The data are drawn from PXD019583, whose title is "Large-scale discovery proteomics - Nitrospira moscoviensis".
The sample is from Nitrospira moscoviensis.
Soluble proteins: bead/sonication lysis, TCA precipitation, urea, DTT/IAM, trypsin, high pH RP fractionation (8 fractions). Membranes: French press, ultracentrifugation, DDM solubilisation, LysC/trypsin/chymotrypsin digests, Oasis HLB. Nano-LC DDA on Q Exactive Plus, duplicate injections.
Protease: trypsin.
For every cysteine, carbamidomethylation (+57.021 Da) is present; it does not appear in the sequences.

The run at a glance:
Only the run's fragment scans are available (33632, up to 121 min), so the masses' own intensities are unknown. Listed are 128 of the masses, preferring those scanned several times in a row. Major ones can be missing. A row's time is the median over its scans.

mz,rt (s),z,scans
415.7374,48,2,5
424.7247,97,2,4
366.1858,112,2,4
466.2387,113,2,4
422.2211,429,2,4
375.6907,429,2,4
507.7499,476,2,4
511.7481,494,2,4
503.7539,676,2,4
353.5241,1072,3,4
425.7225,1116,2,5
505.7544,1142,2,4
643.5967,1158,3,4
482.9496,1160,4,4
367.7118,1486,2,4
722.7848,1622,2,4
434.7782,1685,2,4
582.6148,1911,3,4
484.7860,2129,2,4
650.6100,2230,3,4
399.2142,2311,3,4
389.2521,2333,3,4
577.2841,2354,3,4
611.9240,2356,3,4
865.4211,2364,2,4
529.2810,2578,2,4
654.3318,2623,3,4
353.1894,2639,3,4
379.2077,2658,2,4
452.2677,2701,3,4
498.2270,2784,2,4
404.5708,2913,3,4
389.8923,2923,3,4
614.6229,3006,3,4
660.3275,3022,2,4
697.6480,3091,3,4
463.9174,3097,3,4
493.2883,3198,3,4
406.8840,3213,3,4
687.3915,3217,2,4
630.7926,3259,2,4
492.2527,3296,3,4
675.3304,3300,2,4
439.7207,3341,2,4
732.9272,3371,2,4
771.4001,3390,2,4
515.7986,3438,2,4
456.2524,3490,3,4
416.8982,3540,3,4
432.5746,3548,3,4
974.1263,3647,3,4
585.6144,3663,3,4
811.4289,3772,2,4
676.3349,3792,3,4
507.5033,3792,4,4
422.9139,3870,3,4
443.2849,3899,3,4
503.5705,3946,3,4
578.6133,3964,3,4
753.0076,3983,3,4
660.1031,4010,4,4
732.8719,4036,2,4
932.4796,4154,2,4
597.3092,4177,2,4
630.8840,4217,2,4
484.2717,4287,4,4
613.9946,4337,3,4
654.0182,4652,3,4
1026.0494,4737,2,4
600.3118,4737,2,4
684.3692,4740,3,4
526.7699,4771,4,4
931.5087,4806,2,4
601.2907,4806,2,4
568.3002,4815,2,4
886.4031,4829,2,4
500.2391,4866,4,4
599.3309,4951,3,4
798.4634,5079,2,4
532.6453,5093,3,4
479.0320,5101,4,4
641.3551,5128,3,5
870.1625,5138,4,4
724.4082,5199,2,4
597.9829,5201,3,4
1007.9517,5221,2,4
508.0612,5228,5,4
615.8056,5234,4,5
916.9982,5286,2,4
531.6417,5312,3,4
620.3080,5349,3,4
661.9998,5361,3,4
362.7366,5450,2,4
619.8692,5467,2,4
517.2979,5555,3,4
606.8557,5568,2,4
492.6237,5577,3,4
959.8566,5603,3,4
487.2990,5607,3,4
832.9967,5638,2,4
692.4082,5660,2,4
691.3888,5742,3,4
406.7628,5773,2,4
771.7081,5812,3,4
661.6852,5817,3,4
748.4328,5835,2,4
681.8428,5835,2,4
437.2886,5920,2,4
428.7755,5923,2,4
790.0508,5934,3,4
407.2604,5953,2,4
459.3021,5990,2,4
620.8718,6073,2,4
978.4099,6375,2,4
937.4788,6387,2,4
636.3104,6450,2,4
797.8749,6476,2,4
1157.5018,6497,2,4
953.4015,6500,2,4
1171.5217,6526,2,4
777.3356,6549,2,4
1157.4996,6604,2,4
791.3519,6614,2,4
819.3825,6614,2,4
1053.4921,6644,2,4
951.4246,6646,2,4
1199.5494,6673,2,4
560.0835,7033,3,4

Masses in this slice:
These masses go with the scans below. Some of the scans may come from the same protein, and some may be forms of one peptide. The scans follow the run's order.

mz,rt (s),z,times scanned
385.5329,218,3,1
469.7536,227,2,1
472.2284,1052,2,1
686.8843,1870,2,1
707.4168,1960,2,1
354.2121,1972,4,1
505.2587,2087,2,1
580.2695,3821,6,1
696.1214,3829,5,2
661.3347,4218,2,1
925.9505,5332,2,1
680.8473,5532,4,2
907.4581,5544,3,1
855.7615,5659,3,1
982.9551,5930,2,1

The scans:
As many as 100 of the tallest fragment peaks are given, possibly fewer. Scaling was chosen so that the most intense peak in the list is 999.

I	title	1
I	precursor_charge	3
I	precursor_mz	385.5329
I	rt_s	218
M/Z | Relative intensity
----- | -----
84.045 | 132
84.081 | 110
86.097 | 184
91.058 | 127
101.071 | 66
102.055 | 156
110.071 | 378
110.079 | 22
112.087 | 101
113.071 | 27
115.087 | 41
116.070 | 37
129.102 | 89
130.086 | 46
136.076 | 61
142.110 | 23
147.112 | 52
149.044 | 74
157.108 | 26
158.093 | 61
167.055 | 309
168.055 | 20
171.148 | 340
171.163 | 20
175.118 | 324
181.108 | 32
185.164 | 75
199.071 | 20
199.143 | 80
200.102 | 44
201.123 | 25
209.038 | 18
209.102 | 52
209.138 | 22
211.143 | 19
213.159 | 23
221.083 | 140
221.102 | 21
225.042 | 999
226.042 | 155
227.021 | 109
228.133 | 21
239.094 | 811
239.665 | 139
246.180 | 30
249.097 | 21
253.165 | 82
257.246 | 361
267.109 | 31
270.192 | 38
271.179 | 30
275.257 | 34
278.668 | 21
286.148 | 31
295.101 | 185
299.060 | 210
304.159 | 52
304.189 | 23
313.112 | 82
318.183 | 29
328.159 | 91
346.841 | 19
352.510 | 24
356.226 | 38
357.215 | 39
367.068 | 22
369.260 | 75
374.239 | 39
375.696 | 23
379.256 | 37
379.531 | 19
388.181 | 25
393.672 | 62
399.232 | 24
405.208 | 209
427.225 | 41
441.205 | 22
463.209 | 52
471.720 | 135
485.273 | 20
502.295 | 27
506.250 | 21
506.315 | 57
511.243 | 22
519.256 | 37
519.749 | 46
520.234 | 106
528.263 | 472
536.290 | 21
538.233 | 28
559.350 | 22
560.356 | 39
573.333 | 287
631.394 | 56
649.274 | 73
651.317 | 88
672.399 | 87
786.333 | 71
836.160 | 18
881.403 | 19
Proposed peptide: VLRHEDTER
Posterior probability: 99%
Other candidates: none
Source protein: peptide-methionine (R)-S-oxide reductase (msrB, A0A0K2GDQ0)
Annotated peaks:
y1	175.118
y2	304.159
y3	405.208
y4	520.234
y5	649.274
y6	786.333
y6^2	393.672
y7^2	471.720
y8^2	528.263
y8^3	352.510
b2	213.159
b3	369.260
b4	506.315
b5^2	318.183
b6^2	375.696
y1-H2O	157.108
y1-NH3	158.093
y2-H2O	286.148
y3-NH3	388.181
y7-NH3^2	463.209
y8-H2O^2	519.256
y8-NH3^2	519.749
a2	185.164
prec-H2O^3	379.531
int LRHE	536.290
int RHED	538.233
immonium E-H2O	84.045
immonium L/I	86.097
immonium E	102.055
immonium H	110.071
immonium R-NH3	112.087

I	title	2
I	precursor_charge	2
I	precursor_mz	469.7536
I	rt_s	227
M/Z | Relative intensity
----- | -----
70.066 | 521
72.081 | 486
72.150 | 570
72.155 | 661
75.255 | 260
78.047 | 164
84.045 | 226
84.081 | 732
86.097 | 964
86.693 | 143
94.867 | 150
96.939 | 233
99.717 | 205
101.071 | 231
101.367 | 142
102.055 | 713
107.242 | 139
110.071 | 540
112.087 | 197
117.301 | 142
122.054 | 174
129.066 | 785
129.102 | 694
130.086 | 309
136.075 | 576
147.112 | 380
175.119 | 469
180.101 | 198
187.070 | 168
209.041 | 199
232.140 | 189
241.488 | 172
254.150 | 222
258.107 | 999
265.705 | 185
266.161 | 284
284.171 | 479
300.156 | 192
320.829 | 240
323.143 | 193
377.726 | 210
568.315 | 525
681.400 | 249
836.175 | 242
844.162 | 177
Proposed peptide: AGELVGQHK
Posterior probability: 99%
Other candidates: none
Source protein: Putative NAD-dependent alcohol dehydrogenase (NITMOv2_1733, A0A0K2GB28)
Annotated peaks:
y1	147.112
y2	284.171
y5	568.315
y6	681.400
b2	129.066
b3	258.107
y1-H2O	129.102
y1-NH3	130.086
y2-H2O	266.161
a2	101.071
int GEL	300.156
int GQH	323.143
immonium V	72.081
immonium E-H2O	84.045
immonium K-NH3	84.081
immonium L/I	86.097
immonium E	102.055
immonium H	110.071

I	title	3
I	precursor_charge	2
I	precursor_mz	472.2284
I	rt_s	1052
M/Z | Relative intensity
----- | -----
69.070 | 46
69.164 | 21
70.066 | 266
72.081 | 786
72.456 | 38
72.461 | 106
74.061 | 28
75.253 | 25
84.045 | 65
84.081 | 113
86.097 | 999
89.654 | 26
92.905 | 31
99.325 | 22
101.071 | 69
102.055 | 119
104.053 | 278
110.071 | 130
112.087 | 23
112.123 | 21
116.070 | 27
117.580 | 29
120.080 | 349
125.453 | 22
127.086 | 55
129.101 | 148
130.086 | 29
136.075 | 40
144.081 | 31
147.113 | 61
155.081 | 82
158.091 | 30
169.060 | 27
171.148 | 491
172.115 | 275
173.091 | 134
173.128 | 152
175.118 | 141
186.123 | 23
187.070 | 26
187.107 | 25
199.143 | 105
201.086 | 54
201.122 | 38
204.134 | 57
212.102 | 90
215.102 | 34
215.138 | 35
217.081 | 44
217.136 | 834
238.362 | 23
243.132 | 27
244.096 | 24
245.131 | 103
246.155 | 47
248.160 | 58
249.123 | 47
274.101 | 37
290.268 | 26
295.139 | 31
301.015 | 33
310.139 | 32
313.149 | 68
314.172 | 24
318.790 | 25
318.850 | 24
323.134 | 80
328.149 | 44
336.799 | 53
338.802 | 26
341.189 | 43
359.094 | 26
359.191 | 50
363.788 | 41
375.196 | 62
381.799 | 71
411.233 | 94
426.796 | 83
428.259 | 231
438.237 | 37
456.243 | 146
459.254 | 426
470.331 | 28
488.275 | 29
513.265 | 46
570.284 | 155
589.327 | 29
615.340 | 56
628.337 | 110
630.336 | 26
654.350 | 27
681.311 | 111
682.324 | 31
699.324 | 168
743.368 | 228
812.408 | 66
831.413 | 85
Proposed peptide: MIEGGPPDK
Posterior probability: 99%
Other candidates: none
Source protein: Zinc-ribbon domain-containing protein (NITMOv2_0398, A0A0K2G7I2)
Annotated peaks:
y1	147.113
y3	359.191
y4	456.243
y5	513.265
y6	570.284
y7	699.324
y8	812.408
b2	245.131
b7	682.324
y1-H2O	129.101
y1-NH3	130.086
y4-H2O	438.237
y7-H2O	681.311
a2	217.136
int GGP	212.102
int PPD	310.139
immonium P	70.066
immonium E-H2O	84.045
immonium K-NH3	84.081
immonium L/I	86.097
immonium E	102.055
immonium M	104.053

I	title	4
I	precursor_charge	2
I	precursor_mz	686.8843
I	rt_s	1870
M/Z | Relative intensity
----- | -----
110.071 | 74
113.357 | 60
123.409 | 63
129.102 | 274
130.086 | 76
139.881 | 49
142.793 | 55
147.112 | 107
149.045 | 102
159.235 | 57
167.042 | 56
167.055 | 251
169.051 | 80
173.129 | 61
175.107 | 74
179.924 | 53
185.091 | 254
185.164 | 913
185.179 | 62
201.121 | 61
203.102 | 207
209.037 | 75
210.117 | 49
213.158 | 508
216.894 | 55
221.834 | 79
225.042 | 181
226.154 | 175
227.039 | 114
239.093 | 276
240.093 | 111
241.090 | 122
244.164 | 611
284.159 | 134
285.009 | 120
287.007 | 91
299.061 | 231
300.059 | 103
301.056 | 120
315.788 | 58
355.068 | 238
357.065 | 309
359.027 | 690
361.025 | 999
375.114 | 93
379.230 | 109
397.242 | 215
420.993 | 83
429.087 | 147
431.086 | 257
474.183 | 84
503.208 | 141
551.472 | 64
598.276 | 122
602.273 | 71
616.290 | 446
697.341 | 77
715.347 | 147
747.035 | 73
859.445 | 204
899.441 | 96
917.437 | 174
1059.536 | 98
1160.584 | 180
Proposed peptide: VITTVGSDDKIPK
Posterior probability: 90%
Other candidates: none
Source protein: Putative NAD-dependent alcohol dehydrogenase (NITMOv2_1733, A0A0K2GB28)
Annotated peaks:
y1	147.112
y2	244.164
y8	859.445
b2	213.158
y1-H2O	129.102
y1-NH3	130.086
y2-H2O	226.154
b4-H2O	397.242
a2	185.164
int GSDD	375.114

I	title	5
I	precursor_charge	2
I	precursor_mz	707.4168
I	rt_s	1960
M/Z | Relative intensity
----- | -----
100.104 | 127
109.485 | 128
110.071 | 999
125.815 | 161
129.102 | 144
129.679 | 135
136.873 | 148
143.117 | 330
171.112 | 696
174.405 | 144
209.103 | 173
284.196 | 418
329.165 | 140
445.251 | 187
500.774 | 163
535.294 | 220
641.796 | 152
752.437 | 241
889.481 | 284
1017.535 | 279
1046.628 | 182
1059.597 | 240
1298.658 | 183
Proposed peptide: AVLLGAHAVLNHAK
Posterior probability: 90%
Other candidates: none
Source protein: Putative NAD-dependent alcohol dehydrogenase (NITMOv2_1733, A0A0K2GB28)
Annotated peaks:
y7	752.437
y8^2	445.251
b2	171.112
b3	284.196
y1-H2O	129.102
y10-NH3^2	500.774
a2	143.117
int AH	209.103
immonium H	110.071

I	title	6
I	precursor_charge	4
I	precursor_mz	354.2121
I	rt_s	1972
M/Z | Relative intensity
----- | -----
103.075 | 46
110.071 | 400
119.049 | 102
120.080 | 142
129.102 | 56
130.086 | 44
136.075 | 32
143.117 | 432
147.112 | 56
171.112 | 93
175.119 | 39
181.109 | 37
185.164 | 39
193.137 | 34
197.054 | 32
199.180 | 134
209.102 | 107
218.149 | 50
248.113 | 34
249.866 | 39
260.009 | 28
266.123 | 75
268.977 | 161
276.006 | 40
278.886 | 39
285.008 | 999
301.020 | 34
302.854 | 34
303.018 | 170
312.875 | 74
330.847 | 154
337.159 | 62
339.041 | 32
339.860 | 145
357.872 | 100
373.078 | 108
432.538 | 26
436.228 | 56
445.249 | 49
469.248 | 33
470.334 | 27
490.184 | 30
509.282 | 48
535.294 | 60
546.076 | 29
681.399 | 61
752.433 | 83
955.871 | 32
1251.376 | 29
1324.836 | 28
The same neutral mass as scan 5, in a different charge state and at about the same time. Shared peaks include scan 5's b2, y7 and y8^2.
Proposed peptide: AVLLGAHAVLNHAK
Posterior probability: 99%
Other candidates: none
Source protein: Putative NAD-dependent alcohol dehydrogenase (NITMOv2_1733, A0A0K2GB28)
Annotated peaks:
y1	147.112
y2	218.149
y4	469.248
y6	681.399
y7	752.433
y8^2	445.249
y10^2	509.282
y10^3	339.860
b2	171.112
y1-H2O	129.102
y1-NH3	130.086
a2	143.117
int GAH	266.123
int GAHA	337.159
int LNHA	436.228
immonium H	110.071

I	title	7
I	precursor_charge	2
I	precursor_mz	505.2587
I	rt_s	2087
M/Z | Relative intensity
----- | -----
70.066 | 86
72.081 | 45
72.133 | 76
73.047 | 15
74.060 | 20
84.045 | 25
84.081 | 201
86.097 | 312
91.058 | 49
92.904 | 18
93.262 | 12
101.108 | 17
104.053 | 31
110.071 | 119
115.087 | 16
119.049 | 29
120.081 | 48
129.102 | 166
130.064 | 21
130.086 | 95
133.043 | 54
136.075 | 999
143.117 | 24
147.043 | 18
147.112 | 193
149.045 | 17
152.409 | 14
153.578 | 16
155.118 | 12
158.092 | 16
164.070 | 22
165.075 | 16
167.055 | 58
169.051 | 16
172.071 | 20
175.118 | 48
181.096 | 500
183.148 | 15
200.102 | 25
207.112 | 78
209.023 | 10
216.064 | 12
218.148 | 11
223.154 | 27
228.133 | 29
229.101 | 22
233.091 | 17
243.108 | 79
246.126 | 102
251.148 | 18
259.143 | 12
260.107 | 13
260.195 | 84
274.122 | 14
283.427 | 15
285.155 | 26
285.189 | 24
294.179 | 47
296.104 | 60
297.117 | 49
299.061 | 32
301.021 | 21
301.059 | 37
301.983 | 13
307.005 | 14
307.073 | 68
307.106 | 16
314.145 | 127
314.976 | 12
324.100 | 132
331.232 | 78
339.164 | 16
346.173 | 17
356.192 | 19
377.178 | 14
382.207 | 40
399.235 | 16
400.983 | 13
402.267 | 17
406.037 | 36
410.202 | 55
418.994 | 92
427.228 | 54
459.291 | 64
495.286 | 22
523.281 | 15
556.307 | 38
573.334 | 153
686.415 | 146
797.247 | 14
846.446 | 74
Proposed peptide: YCINGAALK
Posterior probability: 99%
Other candidates: none
Source protein: peptide-methionine (R)-S-oxide reductase (msrB, A0A0K2GDQ0)
Annotated peaks:
y1	147.112
y2	260.195
y3	331.232
y4	402.267
y5	459.291
y6	573.334
y7	686.415
y8	846.446
b2	324.100
y1-H2O	129.102
y1-NH3	130.086
y6-NH3	556.307
a2	296.104
int NG	172.071
int GAA	200.102
int IN	228.133
int NGA	243.108
int CI-CO	246.126
int CI	274.122
int ING	285.155
int NGAA	314.145
int INGA	356.192
immonium K-NH3	84.081
immonium L/I	86.097
immonium K	101.108
immonium C(cam)	133.043
immonium Y	136.075

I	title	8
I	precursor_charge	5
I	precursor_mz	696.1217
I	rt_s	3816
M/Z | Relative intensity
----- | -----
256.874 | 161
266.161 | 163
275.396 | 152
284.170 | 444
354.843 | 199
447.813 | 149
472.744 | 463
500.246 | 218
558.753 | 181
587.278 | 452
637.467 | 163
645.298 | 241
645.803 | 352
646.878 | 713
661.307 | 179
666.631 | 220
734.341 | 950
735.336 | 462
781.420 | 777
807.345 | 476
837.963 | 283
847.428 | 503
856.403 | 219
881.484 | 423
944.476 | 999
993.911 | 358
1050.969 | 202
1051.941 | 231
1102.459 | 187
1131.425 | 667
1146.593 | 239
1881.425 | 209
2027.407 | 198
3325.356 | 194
Proposed peptide: AFTNPLHENHQPGIYHCAGCDLPLFSSEHK
Posterior probability: 90%
Other candidates: none
Source protein: peptide-methionine (R)-S-oxide reductase (msrB, A0A0K2GDQ0)
Annotated peaks:
y2	284.170
y4	500.246
y5	587.278
y6	734.341
y7	847.428
y8	944.476
y8^2	472.744
y22^3	856.403
b11^2	645.298
b21^3	807.345
y2-H2O	266.161
b11^2 13C	645.803

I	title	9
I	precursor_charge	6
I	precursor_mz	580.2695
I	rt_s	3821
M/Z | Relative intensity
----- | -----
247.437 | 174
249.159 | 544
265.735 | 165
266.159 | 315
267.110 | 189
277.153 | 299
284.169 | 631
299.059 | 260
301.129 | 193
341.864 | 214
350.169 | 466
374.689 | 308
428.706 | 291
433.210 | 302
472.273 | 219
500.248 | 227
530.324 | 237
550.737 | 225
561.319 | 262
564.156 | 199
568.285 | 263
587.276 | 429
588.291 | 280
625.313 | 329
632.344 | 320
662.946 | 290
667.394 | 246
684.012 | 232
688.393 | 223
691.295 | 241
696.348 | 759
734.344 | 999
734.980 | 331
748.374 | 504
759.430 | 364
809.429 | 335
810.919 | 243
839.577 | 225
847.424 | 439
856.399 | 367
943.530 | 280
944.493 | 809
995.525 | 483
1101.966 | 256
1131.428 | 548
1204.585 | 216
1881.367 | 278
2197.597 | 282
The same neutral mass as scan 8, in a different charge state and at about the same time. Recurring here: scan 8's y2, y4, y5, y6, y7, y8 and y22^3.
Proposed peptide: AFTNPLHENHQPGIYHCAGCDLPLFSSEHK
Posterior probability: 60%
Other candidates: other - 40%
Source protein: peptide-methionine (R)-S-oxide reductase (msrB, A0A0K2GDQ0), if the peptide is right
Annotated peaks:
y2	284.169
y4	500.248
y5	587.276
y6	734.344
y7	847.424
y8	944.493
y22^3	856.399
y2-H2O	266.159
int PGIYH	568.285

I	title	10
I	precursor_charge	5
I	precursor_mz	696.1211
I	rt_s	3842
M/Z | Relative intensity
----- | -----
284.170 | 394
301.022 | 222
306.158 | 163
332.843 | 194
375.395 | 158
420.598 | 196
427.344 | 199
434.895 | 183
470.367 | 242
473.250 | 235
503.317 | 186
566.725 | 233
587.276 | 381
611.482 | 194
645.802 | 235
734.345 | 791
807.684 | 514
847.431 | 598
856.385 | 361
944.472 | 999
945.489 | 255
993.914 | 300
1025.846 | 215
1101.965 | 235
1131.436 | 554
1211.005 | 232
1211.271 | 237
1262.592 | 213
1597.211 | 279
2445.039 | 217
The same precursor as scan 8 and at about the same time. Shared peaks include that scan's y2, y5, y6, y7, y8 and y22^3.
Proposed peptide: AFTNPLHENHQPGIYHCAGCDLPLFSSEHK
Posterior probability: 60%
Other candidates: other - 40%
Source protein: peptide-methionine (R)-S-oxide reductase (msrB, A0A0K2GDQ0), if the peptide is right
Annotated peaks:
y2	284.170
y5	587.276
y6	734.345
y7	847.431
y8	944.472
y22^3	856.385
b28^2	1597.211

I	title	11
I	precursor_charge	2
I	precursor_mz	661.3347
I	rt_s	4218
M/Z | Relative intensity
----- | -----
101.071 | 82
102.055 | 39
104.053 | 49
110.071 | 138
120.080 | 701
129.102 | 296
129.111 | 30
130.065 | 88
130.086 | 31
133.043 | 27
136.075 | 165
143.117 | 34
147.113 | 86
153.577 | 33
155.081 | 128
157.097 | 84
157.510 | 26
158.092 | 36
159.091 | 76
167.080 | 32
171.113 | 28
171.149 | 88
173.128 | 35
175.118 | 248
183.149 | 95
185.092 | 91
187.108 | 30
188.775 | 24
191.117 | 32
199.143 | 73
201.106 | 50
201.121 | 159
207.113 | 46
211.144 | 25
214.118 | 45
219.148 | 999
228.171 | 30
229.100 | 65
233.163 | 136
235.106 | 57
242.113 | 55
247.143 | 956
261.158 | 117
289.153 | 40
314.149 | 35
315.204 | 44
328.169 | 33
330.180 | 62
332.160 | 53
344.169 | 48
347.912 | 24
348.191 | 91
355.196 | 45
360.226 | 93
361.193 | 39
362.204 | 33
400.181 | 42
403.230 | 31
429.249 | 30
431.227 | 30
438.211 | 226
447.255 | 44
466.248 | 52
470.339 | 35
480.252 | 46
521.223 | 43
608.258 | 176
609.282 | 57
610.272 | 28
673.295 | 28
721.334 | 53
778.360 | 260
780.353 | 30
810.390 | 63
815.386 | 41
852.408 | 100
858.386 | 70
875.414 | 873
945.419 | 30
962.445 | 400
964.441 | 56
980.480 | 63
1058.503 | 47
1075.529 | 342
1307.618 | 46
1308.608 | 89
Proposed peptide: VFLSPGISCWR
Posterior probability: 99%
Other candidates: none
Source protein: Putative NAD-dependent alcohol dehydrogenase (NITMOv2_1733, A0A0K2GB28)
Annotated peaks:
y1	175.118
y2	361.193
y3	521.223
y4	608.258
y5	721.334
y6	778.360
y7	875.414
y7^2	438.211
y8	962.445
y9	1075.529
b2	247.143
b3	360.226
b4	447.255
y1-NH3	158.092
y2-NH3	344.169
y7-NH3	858.386
y8-NH3	945.419
y9-NH3	1058.503
b4-H2O	429.249
a2	219.148
int GI-CO	143.117
int PG	155.081
int SP-CO	157.097
int SP-H2O	167.080
int GI	171.113
int LS-CO	173.128
int SP	185.092
int LS	201.121
int FL-CO	233.163
int SPG	242.113
int FL	261.158
int FLS-H2O	330.180
int FLS	348.191
int LSPG	355.196
immonium F	120.080
immonium C(cam)	133.043
immonium W	159.091

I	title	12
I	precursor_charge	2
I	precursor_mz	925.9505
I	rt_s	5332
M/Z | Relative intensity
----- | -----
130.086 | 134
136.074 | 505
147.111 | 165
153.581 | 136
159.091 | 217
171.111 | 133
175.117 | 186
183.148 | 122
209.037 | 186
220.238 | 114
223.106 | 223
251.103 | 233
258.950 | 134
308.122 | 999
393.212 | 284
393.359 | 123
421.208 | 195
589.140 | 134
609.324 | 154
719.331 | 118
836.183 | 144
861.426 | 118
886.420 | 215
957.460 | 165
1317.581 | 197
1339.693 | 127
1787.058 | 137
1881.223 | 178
Proposed peptide: SYGLLGAMTAGGYAEYVK
Posterior probability: 90%
Other candidates: none
Source protein: Putative NAD-dependent alcohol dehydrogenase (NITMOv2_1733, A0A0K2GB28)
Annotated peaks:
y1	147.111
y5	609.324
y8	886.420
y9	957.460
b2	251.103
b3	308.122
b4	421.208
y1-NH3	130.086
a2	223.106
a4	393.212
int GL	171.111
immonium Y	136.074

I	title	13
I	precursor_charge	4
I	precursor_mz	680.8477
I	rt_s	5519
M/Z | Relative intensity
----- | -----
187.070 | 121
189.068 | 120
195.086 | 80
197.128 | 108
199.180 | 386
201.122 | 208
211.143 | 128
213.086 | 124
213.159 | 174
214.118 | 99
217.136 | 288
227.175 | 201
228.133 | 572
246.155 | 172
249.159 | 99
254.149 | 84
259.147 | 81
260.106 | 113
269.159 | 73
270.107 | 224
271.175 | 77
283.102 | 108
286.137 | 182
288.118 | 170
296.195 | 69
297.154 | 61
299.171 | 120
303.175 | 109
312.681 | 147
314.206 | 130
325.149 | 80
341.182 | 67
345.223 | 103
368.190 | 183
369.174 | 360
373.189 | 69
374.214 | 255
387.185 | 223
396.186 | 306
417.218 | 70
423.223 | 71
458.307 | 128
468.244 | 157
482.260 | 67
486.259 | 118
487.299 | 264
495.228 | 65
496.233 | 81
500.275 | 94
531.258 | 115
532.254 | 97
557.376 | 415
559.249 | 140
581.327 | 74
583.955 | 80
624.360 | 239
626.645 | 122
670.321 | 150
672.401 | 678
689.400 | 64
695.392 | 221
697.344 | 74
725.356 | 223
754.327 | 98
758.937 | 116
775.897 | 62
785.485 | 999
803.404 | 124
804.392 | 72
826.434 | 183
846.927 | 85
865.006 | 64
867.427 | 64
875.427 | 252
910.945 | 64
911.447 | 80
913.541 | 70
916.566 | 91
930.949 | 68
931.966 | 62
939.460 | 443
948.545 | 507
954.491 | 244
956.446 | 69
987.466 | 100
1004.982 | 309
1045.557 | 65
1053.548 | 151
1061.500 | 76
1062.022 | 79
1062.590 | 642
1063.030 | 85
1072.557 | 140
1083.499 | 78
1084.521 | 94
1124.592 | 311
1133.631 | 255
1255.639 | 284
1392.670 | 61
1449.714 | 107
Proposed peptide: VGETVLIMGAGSGVGHMAVQMAHLAGAR
Posterior probability: 99%
Other candidates: none
Source protein: Putative NAD-dependent alcohol dehydrogenase (NITMOv2_1733, A0A0K2GB28)
Annotated peaks:
y2	246.155
y3	303.175
y4	374.214
y5	487.299
y6	624.360
y6^2	312.681
y7	695.392
y8	826.434
y9	954.491
y10	1053.548
y11	1124.592
y12	1255.639
y14	1449.714
y14^2	725.356
y16^2	803.404
y17^2	846.927
y18^2	875.427
y18^3	583.955
y19^2	910.945
y20^2	939.460
y20^3	626.645
y21^2	1004.982
y21^3	670.321
b3	286.137
b4	387.185
b5	486.259
y20-NH3^2	930.949
b4-H2O	369.174
b5-H2O	468.244
b6-H2O	581.327
int GVG	214.118
int MGA	260.106
int GET-H2O	270.107
int GET	288.118
int TVL-H2O	296.195
int AVQ	299.171
int TVL	314.206
int IMGA	373.189
y19^2 13C	911.447

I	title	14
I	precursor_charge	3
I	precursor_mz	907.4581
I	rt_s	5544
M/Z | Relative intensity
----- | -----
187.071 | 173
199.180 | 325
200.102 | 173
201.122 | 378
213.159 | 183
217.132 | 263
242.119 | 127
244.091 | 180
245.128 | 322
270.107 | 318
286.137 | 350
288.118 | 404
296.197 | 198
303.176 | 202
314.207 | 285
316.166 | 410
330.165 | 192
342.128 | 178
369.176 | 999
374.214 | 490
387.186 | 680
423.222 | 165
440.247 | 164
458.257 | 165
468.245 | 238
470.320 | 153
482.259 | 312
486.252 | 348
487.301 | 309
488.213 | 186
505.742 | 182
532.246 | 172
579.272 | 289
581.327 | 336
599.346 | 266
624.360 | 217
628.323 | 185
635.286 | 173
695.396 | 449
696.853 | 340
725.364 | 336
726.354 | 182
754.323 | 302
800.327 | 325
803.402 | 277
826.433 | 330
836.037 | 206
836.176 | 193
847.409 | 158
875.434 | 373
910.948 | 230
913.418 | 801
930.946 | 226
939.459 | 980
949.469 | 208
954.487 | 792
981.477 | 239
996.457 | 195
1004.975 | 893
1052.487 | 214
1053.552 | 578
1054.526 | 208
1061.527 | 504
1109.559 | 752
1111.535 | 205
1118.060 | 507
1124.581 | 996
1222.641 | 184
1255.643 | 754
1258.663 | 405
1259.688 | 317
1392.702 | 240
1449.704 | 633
Same neutral mass as scan 13, in a different charge state and at about the same time. The peaks in common include that scan's y12, y14, y14^2, y16^2, y18^2, y19^2, y20^2 and y21^2.
Proposed peptide: VGETVLIMGAGSGVGHMAVQMAHLAGAR
Posterior probability: 99%
Other candidates: none
Source protein: Putative NAD-dependent alcohol dehydrogenase (NITMOv2_1733, A0A0K2GB28)
Annotated peaks:
y3	303.176
y4	374.214
y5	487.301
y6	624.360
y7	695.396
y8	826.433
y9	954.487
y10	1053.552
y11	1124.581
y12	1255.643
y12^2	628.323
y13	1392.702
y13^2	696.853
y14	1449.704
y14^2	725.364
y16^2	803.402
y18^2	875.434
y19^2	910.948
y20^2	939.459
y21^2	1004.975
y22^2	1061.527
y23^2	1118.060
b3	286.137
b4	387.186
b5	486.252
b6	599.346
y20-NH3^2	930.946
y21-NH3^2	996.457
y23-NH3^2	1109.559
b4-H2O	369.176
b5-H2O	468.245
b6-H2O	581.327
a5	458.257
int GE	187.071
int AGA	200.102
int TV	201.122
int VL	213.159
int GET-H2O	270.107
int GET	288.118
int TVL-H2O	296.197
int TVL	314.207
int ETV	330.165

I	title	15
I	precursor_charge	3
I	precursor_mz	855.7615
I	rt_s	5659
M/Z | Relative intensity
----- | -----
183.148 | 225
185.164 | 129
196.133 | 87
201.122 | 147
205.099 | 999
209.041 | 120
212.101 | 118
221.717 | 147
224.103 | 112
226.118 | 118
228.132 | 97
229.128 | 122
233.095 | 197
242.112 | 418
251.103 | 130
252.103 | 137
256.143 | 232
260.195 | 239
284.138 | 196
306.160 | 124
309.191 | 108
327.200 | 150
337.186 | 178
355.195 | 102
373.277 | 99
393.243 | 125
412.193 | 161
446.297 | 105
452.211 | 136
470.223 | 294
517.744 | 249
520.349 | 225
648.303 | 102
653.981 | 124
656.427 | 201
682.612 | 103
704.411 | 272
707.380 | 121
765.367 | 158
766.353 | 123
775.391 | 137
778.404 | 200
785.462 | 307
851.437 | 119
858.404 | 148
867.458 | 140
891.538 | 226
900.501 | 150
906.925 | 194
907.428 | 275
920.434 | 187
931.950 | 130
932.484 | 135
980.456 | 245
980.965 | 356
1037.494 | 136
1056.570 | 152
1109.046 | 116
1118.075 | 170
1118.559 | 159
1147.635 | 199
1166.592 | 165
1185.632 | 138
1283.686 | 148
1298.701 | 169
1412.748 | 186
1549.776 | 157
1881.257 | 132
Proposed peptide: no peptide assigned

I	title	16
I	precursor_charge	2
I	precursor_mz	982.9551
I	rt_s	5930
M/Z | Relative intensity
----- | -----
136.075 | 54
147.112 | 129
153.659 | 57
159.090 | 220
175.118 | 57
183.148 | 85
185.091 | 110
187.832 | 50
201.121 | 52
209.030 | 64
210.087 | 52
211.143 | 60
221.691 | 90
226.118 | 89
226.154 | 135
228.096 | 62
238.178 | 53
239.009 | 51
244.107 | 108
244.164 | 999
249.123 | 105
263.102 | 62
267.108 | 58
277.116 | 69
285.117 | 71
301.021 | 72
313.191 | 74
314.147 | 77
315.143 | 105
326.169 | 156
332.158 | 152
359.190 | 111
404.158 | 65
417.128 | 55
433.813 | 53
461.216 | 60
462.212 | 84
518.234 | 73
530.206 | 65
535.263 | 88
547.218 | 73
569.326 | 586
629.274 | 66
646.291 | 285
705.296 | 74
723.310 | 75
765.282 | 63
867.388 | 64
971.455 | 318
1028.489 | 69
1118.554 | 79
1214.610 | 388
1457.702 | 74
Proposed peptide: FDSGTGWPSFWQPIDPK
Posterior probability: 90%
Other candidates: none
Source protein: peptide-methionine (R)-S-oxide reductase (msrB, A0A0K2GDQ0)
Annotated peaks:
y1	147.112
y2	244.164
y3	359.190
y5	569.326
y10	1214.610
y12	1457.702
b2	263.102
y2-H2O	226.154
b6-H2O	547.218
int PI-CO	183.148
int PS	185.091
int PI	211.143
int QP	226.118
int GW	244.107
int PSF-H2O	314.147
int WQ	315.143
int PID	326.169
int PSF	332.158
int FWQ	462.212
int WPSF	518.234
int PSFWQ	646.291
immonium W	159.090

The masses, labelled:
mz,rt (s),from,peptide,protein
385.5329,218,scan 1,VLRHEDTER,msrB
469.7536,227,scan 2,AGELVGQHK,Putative NAD-dependent alcohol dehydrogenase (A0A0K2GB28)
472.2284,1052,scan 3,MIEGGPPDK,Zinc-ribbon domain-containing protein (A0A0K2G7I2)
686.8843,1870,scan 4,VITTVGSDDKIPK,Putative NAD-dependent alcohol dehydrogenase (A0A0K2GB28)
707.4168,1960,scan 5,AVLLGAHAVLNHAK,Putative NAD-dependent alcohol dehydrogenase (A0A0K2GB28)
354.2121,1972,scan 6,AVLLGAHAVLNHAK,Putative NAD-dependent alcohol dehydrogenase (A0A0K2GB28)
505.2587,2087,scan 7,YCINGAALK,msrB
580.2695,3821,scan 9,AFTNPLHENHQPGIYHCAGCDLPLFSSEHK (uncertain),"msrB, if the peptide is right"
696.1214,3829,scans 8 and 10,AFTNPLHENHQPGIYHCAGCDLPLFSSEHK,msrB
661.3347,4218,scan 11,VFLSPGISCWR,Putative NAD-dependent alcohol dehydrogenase (A0A0K2GB28)
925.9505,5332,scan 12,SYGLLGAMTAGGYAEYVK,Putative NAD-dependent alcohol dehydrogenase (A0A0K2GB28)
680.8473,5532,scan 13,VGETVLIMGAGSGVGHMAVQMAHLAGAR,Putative NAD-dependent alcohol dehydrogenase (A0A0K2GB28)
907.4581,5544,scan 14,VGETVLIMGAGSGVGHMAVQMAHLAGAR,Putative NAD-dependent alcohol dehydrogenase (A0A0K2GB28)
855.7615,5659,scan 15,unknown,-
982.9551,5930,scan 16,FDSGTGWPSFWQPIDPK,msrB

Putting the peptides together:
- Scans 1, 7, 8 and 16: 4 peptides of peptide-methionine (R)-S-oxide reductase (msrB, A0A0K2GDQ0). These scans cover residues 31-86 and 127-135 of its 139 residues. Scans 9 and 10 may belong here too.
- Scans 2, 4, 5, 6, 11, 12, 13 and 14: 6 peptides of Putative NAD-dependent alcohol dehydrogenase (NITMOv2_1733, A0A0K2GB28). These scans cover residues 85-95, 109-126, 166-220 and 300-308 of its 342 residues.